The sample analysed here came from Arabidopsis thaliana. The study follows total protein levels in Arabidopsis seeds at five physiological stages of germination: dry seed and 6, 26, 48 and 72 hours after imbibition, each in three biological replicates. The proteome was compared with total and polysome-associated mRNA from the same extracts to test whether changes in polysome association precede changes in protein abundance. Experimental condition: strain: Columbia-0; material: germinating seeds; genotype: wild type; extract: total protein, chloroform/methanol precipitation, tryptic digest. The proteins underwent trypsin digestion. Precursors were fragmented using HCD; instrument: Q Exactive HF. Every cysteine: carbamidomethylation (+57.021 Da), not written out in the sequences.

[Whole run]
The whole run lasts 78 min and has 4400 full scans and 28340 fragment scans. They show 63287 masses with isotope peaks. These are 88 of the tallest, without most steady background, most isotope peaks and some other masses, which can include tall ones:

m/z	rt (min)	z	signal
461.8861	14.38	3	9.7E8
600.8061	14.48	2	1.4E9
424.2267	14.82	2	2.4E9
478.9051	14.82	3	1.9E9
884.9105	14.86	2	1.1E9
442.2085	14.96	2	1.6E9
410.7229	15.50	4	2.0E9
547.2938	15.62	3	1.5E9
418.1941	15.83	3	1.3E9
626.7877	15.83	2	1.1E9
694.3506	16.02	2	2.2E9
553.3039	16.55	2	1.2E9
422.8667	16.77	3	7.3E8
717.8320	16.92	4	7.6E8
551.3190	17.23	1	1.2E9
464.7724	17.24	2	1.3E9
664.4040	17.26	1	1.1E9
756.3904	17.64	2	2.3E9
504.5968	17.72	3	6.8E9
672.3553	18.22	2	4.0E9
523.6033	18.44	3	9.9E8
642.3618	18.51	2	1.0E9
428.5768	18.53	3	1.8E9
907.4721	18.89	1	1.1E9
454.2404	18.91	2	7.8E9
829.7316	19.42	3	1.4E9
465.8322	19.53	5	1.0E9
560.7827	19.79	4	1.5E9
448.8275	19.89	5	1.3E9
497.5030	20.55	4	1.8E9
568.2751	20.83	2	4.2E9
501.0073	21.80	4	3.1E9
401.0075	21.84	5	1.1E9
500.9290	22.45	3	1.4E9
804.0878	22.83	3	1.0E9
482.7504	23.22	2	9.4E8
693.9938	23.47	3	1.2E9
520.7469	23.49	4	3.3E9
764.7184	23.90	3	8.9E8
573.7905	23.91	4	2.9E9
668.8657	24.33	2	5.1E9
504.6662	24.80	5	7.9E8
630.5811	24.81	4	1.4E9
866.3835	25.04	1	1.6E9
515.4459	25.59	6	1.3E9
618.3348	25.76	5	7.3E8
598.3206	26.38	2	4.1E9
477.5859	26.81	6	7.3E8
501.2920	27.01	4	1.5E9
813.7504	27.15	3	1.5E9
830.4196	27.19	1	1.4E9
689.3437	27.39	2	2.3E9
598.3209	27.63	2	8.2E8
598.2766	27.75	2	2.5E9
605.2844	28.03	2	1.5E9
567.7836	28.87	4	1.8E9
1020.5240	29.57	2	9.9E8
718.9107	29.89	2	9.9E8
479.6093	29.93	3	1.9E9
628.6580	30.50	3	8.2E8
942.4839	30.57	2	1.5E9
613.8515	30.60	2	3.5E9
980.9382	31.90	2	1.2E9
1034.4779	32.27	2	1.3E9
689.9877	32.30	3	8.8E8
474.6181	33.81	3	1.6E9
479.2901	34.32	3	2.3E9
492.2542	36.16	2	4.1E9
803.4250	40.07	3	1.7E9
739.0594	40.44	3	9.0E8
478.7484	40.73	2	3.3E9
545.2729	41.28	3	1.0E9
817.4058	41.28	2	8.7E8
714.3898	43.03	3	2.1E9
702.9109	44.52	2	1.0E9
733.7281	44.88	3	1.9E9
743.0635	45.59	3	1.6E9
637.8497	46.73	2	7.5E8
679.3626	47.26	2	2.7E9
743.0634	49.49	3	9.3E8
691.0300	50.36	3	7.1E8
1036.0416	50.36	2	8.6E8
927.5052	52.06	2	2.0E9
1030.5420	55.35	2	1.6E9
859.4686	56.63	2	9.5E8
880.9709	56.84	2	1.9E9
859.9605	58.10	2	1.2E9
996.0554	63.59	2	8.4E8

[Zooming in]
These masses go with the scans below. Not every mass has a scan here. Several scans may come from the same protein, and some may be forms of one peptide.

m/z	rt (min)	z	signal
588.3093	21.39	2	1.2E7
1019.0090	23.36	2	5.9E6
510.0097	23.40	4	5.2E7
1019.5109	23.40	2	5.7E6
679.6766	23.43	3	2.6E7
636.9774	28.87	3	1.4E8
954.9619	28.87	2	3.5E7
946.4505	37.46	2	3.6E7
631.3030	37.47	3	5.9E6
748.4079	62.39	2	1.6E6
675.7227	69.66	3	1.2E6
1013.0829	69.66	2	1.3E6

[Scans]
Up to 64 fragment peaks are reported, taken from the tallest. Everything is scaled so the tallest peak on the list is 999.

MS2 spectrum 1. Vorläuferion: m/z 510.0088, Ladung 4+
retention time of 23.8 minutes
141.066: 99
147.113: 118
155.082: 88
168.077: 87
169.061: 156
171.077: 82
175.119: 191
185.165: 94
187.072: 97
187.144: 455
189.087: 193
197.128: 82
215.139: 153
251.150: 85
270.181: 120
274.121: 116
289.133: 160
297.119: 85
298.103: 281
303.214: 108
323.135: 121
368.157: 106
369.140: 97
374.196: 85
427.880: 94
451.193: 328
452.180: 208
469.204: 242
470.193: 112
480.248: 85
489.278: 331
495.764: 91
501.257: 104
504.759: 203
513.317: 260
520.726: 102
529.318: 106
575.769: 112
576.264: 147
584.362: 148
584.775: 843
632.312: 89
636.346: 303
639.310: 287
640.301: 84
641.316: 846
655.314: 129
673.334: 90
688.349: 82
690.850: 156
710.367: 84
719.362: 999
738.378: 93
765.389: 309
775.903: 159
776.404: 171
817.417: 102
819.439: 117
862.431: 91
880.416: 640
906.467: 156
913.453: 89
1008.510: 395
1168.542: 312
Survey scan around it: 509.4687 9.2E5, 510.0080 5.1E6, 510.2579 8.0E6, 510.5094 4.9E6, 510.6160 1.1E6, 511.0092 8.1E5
Call: QGEATLGVICKDEFGERK
Estimated confidence: confident, 99%
Ion assignments: 147.11 -> y(1); 168.08 -> b(2)-H2O; 169.06 -> b(2)-NH3; 187.07 -> GE internal; 187.14 -> TL-CO internal; 197.13 -> TL-H2O internal; 215.14 -> TL internal; 270.18 -> LGV internal; 274.12 -> IC internal; 289.13 -> CK internal; 297.12 -> b(3)-H2O; 298.10 -> b(3)-NH3; 303.21 -> y(2); 368.16 -> b(4)-H2O; 369.14 -> b(4)-NH3; 374.20 -> y(6)-H2O²⁺; 427.88 -> y(10)³⁺; 469.20 -> b(5)-H2O; 470.19 -> b(5)-NH3; 489.28 -> y(4); 504.76 -> y(8)²⁺; 575.77 -> y(9)-H2O²⁺; 576.26 -> y(9)-NH3²⁺; 584.78 -> y(9)²⁺; 632.31 -> y(10)-H2O²⁺; 636.35 -> y(5); 639.31 -> b(7)-H2O; 641.32 -> y(10)²⁺; 690.85 -> y(11)²⁺; 719.36 -> y(12)²⁺; 738.38 -> b(8)-H2O; 765.39 -> y(6); 775.90 -> y(13)²⁺; 776.40 -> y(13)²⁺+i; 817.42 -> y(14)-H2O²⁺; 880.42 -> y(7); 1008.51 -> y(8); 1168.54 -> y(9)

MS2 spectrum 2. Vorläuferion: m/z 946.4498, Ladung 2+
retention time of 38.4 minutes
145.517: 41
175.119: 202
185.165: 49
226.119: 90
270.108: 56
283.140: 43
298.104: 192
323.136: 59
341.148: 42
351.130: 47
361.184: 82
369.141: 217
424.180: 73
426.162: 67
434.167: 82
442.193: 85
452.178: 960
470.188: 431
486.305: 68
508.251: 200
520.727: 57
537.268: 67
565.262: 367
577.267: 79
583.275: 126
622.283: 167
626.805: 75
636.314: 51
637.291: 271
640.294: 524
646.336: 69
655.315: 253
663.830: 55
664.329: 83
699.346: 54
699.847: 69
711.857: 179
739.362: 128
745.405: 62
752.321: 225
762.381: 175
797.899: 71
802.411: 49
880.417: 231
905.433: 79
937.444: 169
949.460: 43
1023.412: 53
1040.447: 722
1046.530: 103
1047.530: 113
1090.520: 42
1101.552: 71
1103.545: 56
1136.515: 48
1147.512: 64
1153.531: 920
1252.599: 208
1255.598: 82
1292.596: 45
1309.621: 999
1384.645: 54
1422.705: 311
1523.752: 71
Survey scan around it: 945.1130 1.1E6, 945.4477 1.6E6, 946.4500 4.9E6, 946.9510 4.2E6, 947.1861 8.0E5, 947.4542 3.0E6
Call: [Gln->pyro-Glu]-QGEATLGVICKDEFGER
Estimated confidence: confident, 99%
Ion assignments: 175.12 -> y(1); 270.11 -> a(3); 298.10 -> b(3); 341.15 -> a(4); 351.13 -> b(4)-H2O; 361.18 -> y(3); 369.14 -> b(4); 442.19 -> a(5); 452.18 -> b(5)-H2O; 470.19 -> b(5); 508.25 -> y(4); 520.73 -> y(8)²⁺; 565.26 -> b(6)-H2O; 577.27 -> y(9)²⁺; 583.28 -> b(6); 622.28 -> b(7)-H2O; 626.81 -> y(10)²⁺; 637.29 -> y(5); 640.29 -> b(7); 655.32 -> y(11)²⁺; 711.86 -> y(12)²⁺; 739.36 -> b(8); 752.32 -> y(6); 762.38 -> y(13)²⁺; 797.90 -> y(14)²⁺; 880.42 -> y(7); 937.44 -> prec-H2O²⁺; 1023.41 -> y(8)-NH3; 1040.45 -> y(8); 1136.52 -> y(9)-NH3; 1153.53 -> y(9); 1252.60 -> y(10); 1255.60 -> b(12); 1292.60 -> y(11)-NH3; 1309.62 -> y(11); 1384.65 -> b(13); 1422.71 -> y(12); 1523.75 -> y(13)

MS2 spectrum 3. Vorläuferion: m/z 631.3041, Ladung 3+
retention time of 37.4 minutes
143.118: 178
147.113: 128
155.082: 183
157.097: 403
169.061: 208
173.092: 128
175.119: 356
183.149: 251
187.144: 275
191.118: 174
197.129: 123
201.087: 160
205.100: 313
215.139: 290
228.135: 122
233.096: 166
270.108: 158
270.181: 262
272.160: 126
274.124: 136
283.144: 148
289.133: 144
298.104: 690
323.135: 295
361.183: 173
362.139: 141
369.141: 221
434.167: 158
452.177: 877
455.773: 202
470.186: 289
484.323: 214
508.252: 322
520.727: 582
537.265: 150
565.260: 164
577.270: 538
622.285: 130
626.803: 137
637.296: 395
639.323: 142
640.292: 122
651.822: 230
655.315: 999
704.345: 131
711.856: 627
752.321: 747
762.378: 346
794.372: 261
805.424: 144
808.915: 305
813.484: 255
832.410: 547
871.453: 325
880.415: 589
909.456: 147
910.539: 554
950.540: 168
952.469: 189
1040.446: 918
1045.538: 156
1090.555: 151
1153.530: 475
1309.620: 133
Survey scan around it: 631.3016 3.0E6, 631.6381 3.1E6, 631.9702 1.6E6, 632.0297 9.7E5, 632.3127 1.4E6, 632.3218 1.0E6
Same neutral mass as scan 2, in a different charge state. The peaks in common include that scan's y(8)²⁺, y(9), y(9)²⁺, y(10)²⁺, y(11), y(11)²⁺, y(12)²⁺ and y(13)²⁺.
Call: [Gln->pyro-Glu]-QGEATLGVICKDEFGER
Estimated confidence: confident, 99%
Ion assignments: 155.08 -> AT-H2O internal; 157.10 -> GV internal; 169.06 -> b(2); 173.09 -> AT internal; 175.12 -> y(1); 187.14 -> TL-CO internal; 197.13 -> TL-H2O internal; 201.09 -> EA internal; 215.14 -> TL internal; 270.11 -> a(3); 270.18 -> LGV internal; 272.16 -> TLG internal; 274.12 -> IC internal; 289.13 -> CK internal; 298.10 -> b(3); 361.18 -> y(3); 369.14 -> b(4); 452.18 -> b(5)-H2O; 470.19 -> b(5); 508.25 -> y(4); 520.73 -> y(8)²⁺; 565.26 -> b(6)-H2O; 577.27 -> y(9)²⁺; 622.29 -> b(7)-H2O; 626.80 -> y(10)²⁺; 637.30 -> y(5); 640.29 -> b(7); 655.32 -> y(11)²⁺; 711.86 -> y(12)²⁺; 752.32 -> y(6); 762.38 -> y(13)²⁺; 880.42 -> y(7); 1040.45 -> y(8); 1153.53 -> y(9); 1309.62 -> y(11)
Another precursor seems to contribute: SLKPTATGDIPSLEPVLR, charge 3, m/z 632.03; its peaks: 484.32 -> y(4); 813.48 -> y(7); 871.45 -> b(9); 910.54 -> y(8)

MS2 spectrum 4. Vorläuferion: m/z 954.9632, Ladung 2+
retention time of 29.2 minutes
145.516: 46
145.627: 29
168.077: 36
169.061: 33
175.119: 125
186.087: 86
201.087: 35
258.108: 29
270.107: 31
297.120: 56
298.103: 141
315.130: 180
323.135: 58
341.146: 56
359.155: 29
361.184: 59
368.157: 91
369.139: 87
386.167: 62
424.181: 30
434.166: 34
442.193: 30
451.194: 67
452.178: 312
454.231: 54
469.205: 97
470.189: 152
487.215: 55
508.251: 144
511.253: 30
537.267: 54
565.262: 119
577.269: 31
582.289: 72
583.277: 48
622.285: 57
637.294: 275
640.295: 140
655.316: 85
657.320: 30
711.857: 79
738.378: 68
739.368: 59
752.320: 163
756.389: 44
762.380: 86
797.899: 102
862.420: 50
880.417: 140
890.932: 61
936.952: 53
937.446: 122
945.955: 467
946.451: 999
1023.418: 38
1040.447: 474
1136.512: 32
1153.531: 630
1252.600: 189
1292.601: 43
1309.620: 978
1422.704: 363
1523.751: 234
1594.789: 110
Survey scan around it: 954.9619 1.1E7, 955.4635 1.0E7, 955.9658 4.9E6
Relative to scan 3, this peptide measures about 17.02 Da heavier. The peaks in common include scan 3's y(7), y(8), y(9), y(9)²⁺, y(11), y(11)²⁺, y(12)²⁺ and y(13)²⁺. Moved by the same mass: that scan's b(2) to 186.09, b(3) to 315.13, b(4) to 386.17, b(5) to 487.22, b(7) to 657.32.
Call: QGEATLGVICKDEFGER
Estimated confidence: confident, 99%
Ion assignments: 168.08 -> b(2)-H2O; 169.06 -> b(2)-NH3; 175.12 -> y(1); 186.09 -> b(2); 201.09 -> EA internal; 258.11 -> GEA internal; 297.12 -> b(3)-H2O; 298.10 -> b(3)-NH3; 315.13 -> b(3); 359.16 -> GEAT internal; 361.18 -> y(3); 368.16 -> b(4)-H2O; 369.14 -> b(4)-NH3; 386.17 -> b(4); 469.21 -> b(5)-H2O; 470.19 -> b(5)-NH3; 487.22 -> b(5); 508.25 -> y(4); 577.27 -> y(9)²⁺; 582.29 -> b(6)-H2O; 583.28 -> b(6)-NH3; 637.29 -> y(5); 640.30 -> b(7)-NH3; 655.32 -> y(11)²⁺; 657.32 -> b(7); 711.86 -> y(12)²⁺; 738.38 -> b(8)-H2O; 739.37 -> b(8)-NH3; 752.32 -> y(6); 756.39 -> b(8); 762.38 -> y(13)²⁺; 797.90 -> y(14)²⁺; 862.42 -> y(15)²⁺; 880.42 -> y(7); 890.93 -> y(16)²⁺; 945.96 -> prec-H2O²⁺; 946.45 -> prec-NH3²⁺; 1023.42 -> y(8)-NH3; 1040.45 -> y(8); 1136.51 -> y(9)-NH3; 1153.53 -> y(9); 1252.60 -> y(10); 1292.60 -> y(11)-NH3; 1309.62 -> y(11); 1422.70 -> y(12); 1523.75 -> y(13); 1594.79 -> y(14)

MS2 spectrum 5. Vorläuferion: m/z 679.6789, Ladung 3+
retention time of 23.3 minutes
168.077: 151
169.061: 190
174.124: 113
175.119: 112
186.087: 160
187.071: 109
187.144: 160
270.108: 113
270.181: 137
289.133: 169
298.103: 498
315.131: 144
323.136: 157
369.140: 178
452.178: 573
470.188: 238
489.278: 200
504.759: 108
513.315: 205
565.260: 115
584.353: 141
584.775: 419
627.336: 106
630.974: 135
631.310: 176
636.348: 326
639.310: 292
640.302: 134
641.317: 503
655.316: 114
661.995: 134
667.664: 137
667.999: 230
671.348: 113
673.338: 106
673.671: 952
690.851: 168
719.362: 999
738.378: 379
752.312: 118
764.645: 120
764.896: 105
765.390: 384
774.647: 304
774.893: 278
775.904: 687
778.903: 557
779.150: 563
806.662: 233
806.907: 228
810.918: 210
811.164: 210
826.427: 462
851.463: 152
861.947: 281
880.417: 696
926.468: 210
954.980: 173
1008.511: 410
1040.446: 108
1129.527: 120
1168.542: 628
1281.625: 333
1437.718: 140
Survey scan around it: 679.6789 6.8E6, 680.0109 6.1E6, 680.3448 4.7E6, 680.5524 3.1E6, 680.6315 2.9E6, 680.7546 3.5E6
The same neutral mass as scan 1, at another charge. The peaks in common include scan 1's y(8), y(8)²⁺, y(9), y(9)²⁺, y(10)²⁺, y(11)²⁺, y(12)²⁺ and y(13)²⁺.
Call: QGEATLGVICKDEFGERK
Estimated confidence: confident, 99%
Ion assignments: 168.08 -> b(2)-H2O; 169.06 -> b(2)-NH3; 186.09 -> b(2); 187.07 -> GE internal; 270.18 -> LGV internal; 289.13 -> CK internal; 298.10 -> b(3)-NH3; 315.13 -> b(3); 369.14 -> b(4)-NH3; 470.19 -> b(5)-NH3; 489.28 -> y(4); 504.76 -> y(8)²⁺; 584.78 -> y(9)²⁺; 636.35 -> y(5); 639.31 -> b(7)-H2O; 641.32 -> y(10)²⁺; 673.67 -> prec-H2O³⁺; 690.85 -> y(11)²⁺; 719.36 -> y(12)²⁺; 738.38 -> b(8)-H2O; 765.39 -> y(6); 775.90 -> y(13)²⁺; 826.43 -> y(14)²⁺; 851.46 -> b(9)-H2O; 861.95 -> y(15)²⁺; 880.42 -> y(7); 926.47 -> y(16)²⁺; 954.98 -> y(17)²⁺; 1008.51 -> y(8); 1168.54 -> y(9); 1281.63 -> y(10); 1437.72 -> y(12)

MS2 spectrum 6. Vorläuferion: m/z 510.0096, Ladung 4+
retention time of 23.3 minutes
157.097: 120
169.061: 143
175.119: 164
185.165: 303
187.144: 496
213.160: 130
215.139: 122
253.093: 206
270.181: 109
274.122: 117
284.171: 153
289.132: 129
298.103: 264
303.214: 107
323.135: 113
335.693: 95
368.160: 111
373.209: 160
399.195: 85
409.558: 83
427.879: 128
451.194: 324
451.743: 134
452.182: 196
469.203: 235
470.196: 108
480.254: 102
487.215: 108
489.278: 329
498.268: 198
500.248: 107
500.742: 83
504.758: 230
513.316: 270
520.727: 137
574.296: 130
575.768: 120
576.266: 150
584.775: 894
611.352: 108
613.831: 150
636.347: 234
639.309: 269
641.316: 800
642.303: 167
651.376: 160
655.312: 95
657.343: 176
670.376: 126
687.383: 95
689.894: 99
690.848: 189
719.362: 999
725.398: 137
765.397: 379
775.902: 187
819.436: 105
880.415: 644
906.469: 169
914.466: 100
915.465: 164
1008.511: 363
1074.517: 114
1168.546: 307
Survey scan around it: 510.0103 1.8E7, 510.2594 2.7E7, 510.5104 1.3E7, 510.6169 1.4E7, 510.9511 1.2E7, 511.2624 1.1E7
Same precursor as scan 1. Shared peaks include that scan's y(8)²⁺, y(9), y(9)²⁺, y(10)²⁺, y(10)³⁺, y(11)²⁺, y(12)²⁺ and y(13)²⁺.
Call: QGEATLGVICKDEFGERK
Estimated confidence: confident, 99%
Ion assignments: 157.10 -> GV internal; 169.06 -> b(2)-NH3; 185.17 -> VI-CO internal; 187.14 -> TL-CO internal; 213.16 -> VI internal; 215.14 -> TL internal; 270.18 -> LGV internal; 274.12 -> IC internal; 289.13 -> CK internal; 298.10 -> b(3)-NH3; 303.21 -> y(2); 368.16 -> b(4)-H2O; 427.88 -> y(10)³⁺; 469.20 -> b(5)-H2O; 487.22 -> b(5); 489.28 -> y(4); 504.76 -> y(8)²⁺; 575.77 -> y(9)-H2O²⁺; 576.27 -> y(9)-NH3²⁺; 584.78 -> y(9)²⁺; 636.35 -> y(5); 639.31 -> b(7)-H2O; 641.32 -> y(10)²⁺; 690.85 -> y(11)²⁺; 719.36 -> y(12)²⁺; 775.90 -> y(13)²⁺; 880.42 -> y(7); 1008.51 -> y(8); 1168.55 -> y(9)

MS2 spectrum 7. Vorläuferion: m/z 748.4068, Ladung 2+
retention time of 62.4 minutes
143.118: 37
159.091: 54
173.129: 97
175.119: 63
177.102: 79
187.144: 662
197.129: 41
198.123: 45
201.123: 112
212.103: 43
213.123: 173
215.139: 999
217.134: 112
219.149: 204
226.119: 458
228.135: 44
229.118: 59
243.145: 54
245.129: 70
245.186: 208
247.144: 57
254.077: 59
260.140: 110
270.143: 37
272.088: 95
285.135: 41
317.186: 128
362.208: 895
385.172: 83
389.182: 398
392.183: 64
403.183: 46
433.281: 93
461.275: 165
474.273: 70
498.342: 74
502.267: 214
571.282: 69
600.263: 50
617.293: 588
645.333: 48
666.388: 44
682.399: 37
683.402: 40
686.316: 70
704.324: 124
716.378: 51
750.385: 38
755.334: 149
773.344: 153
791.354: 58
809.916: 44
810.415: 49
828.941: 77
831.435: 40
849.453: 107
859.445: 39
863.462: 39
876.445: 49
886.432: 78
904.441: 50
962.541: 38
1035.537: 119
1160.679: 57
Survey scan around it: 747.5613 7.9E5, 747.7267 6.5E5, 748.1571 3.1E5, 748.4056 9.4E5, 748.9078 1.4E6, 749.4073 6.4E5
Call: TLFVPQYLDSSLL
Estimated confidence: confident, 99%
Ion assignments: 187.14 -> a(2); 197.13 -> b(2)-H2O; 215.14 -> b(2); 245.19 -> y(2); 362.21 -> b(3); 389.18 -> PQY internal; 392.18 -> YLD internal; 403.18 -> LDSS internal; 433.28 -> a(4); 461.28 -> b(4); 502.27 -> PQYL internal; 617.29 -> PQYLD internal; 704.32 -> PQYLDS internal; 831.44 -> b(7)-H2O; 849.45 -> b(7); 962.54 -> b(8); 1035.54 -> y(9)

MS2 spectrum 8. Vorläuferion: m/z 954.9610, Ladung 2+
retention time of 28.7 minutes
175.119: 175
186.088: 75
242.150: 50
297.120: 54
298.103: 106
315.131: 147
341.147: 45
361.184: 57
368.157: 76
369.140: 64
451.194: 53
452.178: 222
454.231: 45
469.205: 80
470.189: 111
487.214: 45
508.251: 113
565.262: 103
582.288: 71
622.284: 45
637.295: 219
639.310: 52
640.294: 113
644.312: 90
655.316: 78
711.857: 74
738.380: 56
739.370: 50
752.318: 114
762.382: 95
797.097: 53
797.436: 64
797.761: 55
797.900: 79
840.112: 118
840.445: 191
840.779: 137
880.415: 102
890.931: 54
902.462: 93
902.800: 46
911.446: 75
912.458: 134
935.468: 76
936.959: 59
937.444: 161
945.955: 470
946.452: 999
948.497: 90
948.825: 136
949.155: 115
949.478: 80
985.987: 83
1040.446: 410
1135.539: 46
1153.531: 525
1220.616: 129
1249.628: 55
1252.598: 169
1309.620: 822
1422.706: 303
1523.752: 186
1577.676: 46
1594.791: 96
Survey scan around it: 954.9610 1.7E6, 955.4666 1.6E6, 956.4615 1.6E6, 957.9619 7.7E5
Same precursor as scan 4. The peaks in common include that scan's y(11)²⁺, y(12), y(12)²⁺, y(13), y(13)²⁺, y(14), y(14)²⁺ and y(16)²⁺.
Call: QGEATLGVICKDEFGER
Estimated confidence: confident, 99%
Ion assignments: 175.12 -> y(1); 186.09 -> b(2); 297.12 -> b(3)-H2O; 298.10 -> b(3)-NH3; 315.13 -> b(3); 361.18 -> y(3); 368.16 -> b(4)-H2O; 369.14 -> b(4)-NH3; 469.21 -> b(5)-H2O; 470.19 -> b(5)-NH3; 487.21 -> b(5); 508.25 -> y(4); 582.29 -> b(6)-H2O; 637.30 -> y(5); 639.31 -> b(7)-H2O; 640.29 -> b(7)-NH3; 655.32 -> y(11)²⁺; 711.86 -> y(12)²⁺; 738.38 -> b(8)-H2O; 752.32 -> y(6); 762.38 -> y(13)²⁺; 797.90 -> y(14)²⁺; 880.42 -> y(7); 890.93 -> y(16)²⁺; 945.96 -> prec-H2O²⁺; 946.45 -> prec-NH3²⁺; 1040.45 -> y(8); 1153.53 -> y(9); 1252.60 -> y(10); 1309.62 -> y(11); 1422.71 -> y(12); 1523.75 -> y(13); 1594.79 -> y(14)

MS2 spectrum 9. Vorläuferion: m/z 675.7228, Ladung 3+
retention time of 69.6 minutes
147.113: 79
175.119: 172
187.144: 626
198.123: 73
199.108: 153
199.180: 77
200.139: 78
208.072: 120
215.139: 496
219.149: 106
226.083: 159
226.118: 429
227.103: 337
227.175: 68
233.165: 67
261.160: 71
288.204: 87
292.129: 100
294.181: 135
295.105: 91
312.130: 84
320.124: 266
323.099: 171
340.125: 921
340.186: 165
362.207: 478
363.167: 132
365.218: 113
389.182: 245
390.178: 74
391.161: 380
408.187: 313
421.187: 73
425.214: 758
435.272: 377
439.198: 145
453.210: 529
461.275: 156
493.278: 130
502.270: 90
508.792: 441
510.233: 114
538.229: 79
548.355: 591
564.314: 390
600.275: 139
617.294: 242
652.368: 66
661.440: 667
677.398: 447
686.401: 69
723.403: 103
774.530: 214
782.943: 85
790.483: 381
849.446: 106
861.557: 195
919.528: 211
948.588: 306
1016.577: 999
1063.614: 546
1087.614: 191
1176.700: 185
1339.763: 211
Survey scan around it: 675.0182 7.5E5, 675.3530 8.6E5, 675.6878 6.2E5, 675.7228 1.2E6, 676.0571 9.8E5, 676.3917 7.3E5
Relative to scan 7, the neutral mass is about 529.35 Da heavier. The peaks in common include that scan's b(2), b(3), b(4) and b(7). Shifted by that mass: scan 7's y(2) to 774.53 (y(6) here).
Call: TLFVPQYLDSSLLIFIR
Estimated confidence: confident, 99%
Ion assignments: 175.12 -> y(1); 187.14 -> a(2); 215.14 -> b(2); 288.20 -> y(2); 362.21 -> b(3); 389.18 -> PQY internal; 435.27 -> y(3); 461.28 -> b(4); 502.27 -> PQYL internal; 548.36 -> y(4); 617.29 -> PQYLD internal; 661.44 -> y(5); 774.53 -> y(6); 782.94 -> y(13)²⁺; 849.45 -> b(7); 861.56 -> y(7); 948.59 -> y(8); 1063.61 -> y(9); 1176.70 -> y(10); 1339.76 -> y(11)

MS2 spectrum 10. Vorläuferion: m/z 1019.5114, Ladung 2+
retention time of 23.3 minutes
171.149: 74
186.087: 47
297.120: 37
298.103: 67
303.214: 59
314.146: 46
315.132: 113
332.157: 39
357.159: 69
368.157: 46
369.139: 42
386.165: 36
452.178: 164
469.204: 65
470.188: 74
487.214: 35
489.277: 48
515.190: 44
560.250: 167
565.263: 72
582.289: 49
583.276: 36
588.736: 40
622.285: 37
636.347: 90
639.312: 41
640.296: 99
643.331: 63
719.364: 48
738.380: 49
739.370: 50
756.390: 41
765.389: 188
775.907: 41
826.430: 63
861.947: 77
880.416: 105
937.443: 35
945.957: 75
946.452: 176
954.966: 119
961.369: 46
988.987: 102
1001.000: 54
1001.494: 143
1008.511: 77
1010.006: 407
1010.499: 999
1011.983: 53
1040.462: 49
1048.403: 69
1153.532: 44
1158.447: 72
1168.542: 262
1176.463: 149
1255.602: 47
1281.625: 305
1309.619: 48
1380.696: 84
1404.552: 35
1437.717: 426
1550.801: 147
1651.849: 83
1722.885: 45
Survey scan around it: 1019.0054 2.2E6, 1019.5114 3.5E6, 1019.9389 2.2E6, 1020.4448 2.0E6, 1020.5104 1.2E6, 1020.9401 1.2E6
Call: QGEATLGVICKDEFGERK isolated at M+1
Estimated confidence: confident, 99%
Ion assignments: 186.09 -> b(2); 297.12 -> b(3)-H2O; 298.10 -> b(3)-NH3; 303.21 -> y(2); 315.13 -> b(3); 368.16 -> b(4)-H2O; 369.14 -> b(4)-NH3; 386.17 -> b(4); 469.20 -> b(5)-H2O; 470.19 -> b(5)-NH3; 487.21 -> b(5); 489.28 -> y(4); 582.29 -> b(6)-H2O; 583.28 -> b(6)-NH3; 636.35 -> y(5); 639.31 -> b(7)-H2O; 640.30 -> b(7)-NH3; 719.36 -> y(12)²⁺; 738.38 -> b(8)-H2O; 756.39 -> b(8); 765.39 -> y(6); 775.91 -> y(13)²⁺; 826.43 -> y(14)²⁺; 861.95 -> y(15)²⁺; 880.42 -> y(7); 937.44 -> b(17)-NH3²⁺; 945.96 -> b(17)²⁺; 946.45 -> b(17)²⁺+i; 1008.51 -> y(8); 1010.01 -> prec-H2O²⁺; 1010.50 -> prec-NH3²⁺; 1168.54 -> y(9); 1255.60 -> b(12)-NH3; 1281.63 -> y(10); 1380.70 -> y(11); 1437.72 -> y(12); 1550.80 -> y(13); 1651.85 -> y(14); 1722.89 -> y(15)

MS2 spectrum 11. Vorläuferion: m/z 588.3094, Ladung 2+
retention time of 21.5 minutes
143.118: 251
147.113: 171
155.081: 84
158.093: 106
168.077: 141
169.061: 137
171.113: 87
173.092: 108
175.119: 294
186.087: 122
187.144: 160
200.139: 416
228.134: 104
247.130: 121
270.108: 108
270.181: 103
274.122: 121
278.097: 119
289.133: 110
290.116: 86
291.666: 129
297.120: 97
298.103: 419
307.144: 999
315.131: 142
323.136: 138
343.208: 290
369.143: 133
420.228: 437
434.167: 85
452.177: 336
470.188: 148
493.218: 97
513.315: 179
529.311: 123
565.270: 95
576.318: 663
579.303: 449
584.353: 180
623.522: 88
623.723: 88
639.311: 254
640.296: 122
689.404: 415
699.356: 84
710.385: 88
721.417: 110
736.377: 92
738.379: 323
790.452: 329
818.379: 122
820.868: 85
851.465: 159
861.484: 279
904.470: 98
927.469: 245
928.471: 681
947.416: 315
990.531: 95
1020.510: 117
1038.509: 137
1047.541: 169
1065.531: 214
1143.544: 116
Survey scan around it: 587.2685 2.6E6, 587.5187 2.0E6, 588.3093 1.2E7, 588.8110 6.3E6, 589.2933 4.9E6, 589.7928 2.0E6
Compared with scan 8, this peptide measures about 733.30 Da lighter. Shared peaks include that scan's b(2) and b(3). Shifted by that mass: that scan's y(7) to 147.11 (y(1) here), y(8) to 307.14 (y(2) here), y(9) to 420.23 (y(3) here), y(11) to 576.32 (y(5) here), y(12) to 689.40 (y(6) here).
Call: QGEATLGVICK
Estimated confidence: confident, 99%
Ion assignments: 143.12 -> LG-CO internal; 147.11 -> y(1); 155.08 -> AT-H2O internal; 158.09 -> a(2); 168.08 -> b(2)-H2O; 169.06 -> b(2)-NH3; 171.11 -> LG internal; 173.09 -> AT internal; 186.09 -> b(2); 270.18 -> LGV internal; 274.12 -> IC internal; 289.13 -> y(2)-H2O; 290.12 -> y(2)-NH3; 297.12 -> b(3)-H2O; 298.10 -> b(3)-NH3; 307.14 -> y(2); 315.13 -> b(3); 369.14 -> b(4)-NH3; 420.23 -> y(3); 470.19 -> b(5)-NH3; 576.32 -> y(5); 579.30 -> prec-H2O²⁺; 639.31 -> b(7)-H2O; 640.30 -> b(7)-NH3; 689.40 -> y(6); 738.38 -> b(8)-H2O; 790.45 -> y(7); 851.47 -> b(9)-H2O; 861.48 -> y(8); 990.53 -> y(9); 1047.54 -> y(10)

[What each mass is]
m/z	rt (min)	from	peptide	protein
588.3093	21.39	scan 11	QGEATLGVICK	At2g28490
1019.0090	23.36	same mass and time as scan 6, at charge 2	QGEATLGVICKDEFGERK	At2g28490
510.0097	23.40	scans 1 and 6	QGEATLGVICKDEFGERK	At2g28490
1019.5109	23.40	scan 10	QGEATLGVICKDEFGERK isolated at M+1	At2g28490
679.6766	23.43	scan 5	QGEATLGVICKDEFGERK	At2g28490
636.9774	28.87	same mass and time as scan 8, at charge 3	QGEATLGVICKDEFGER	At2g28490
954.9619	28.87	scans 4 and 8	QGEATLGVICKDEFGER	At2g28490
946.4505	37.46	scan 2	[Gln->pyro-Glu]-QGEATLGVICKDEFGER	At2g28490
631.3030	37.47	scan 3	[Gln->pyro-Glu]-QGEATLGVICKDEFGER	At2g28490
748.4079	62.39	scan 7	TLFVPQYLDSSLL	At2g28490
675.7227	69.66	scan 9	TLFVPQYLDSSLLIFIR	At2g28490
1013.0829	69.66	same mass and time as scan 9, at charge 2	TLFVPQYLDSSLLIFIR	At2g28490

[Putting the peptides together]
- Scans 1, 2, 3, 4, 5, 6, 7, 8, 9, 10 and 11: 5 peptides of Vicilin-like seed storage protein At2g28490 (At2g28490, Q9SK09). These scans cover residues 128-162 of its 511 residues.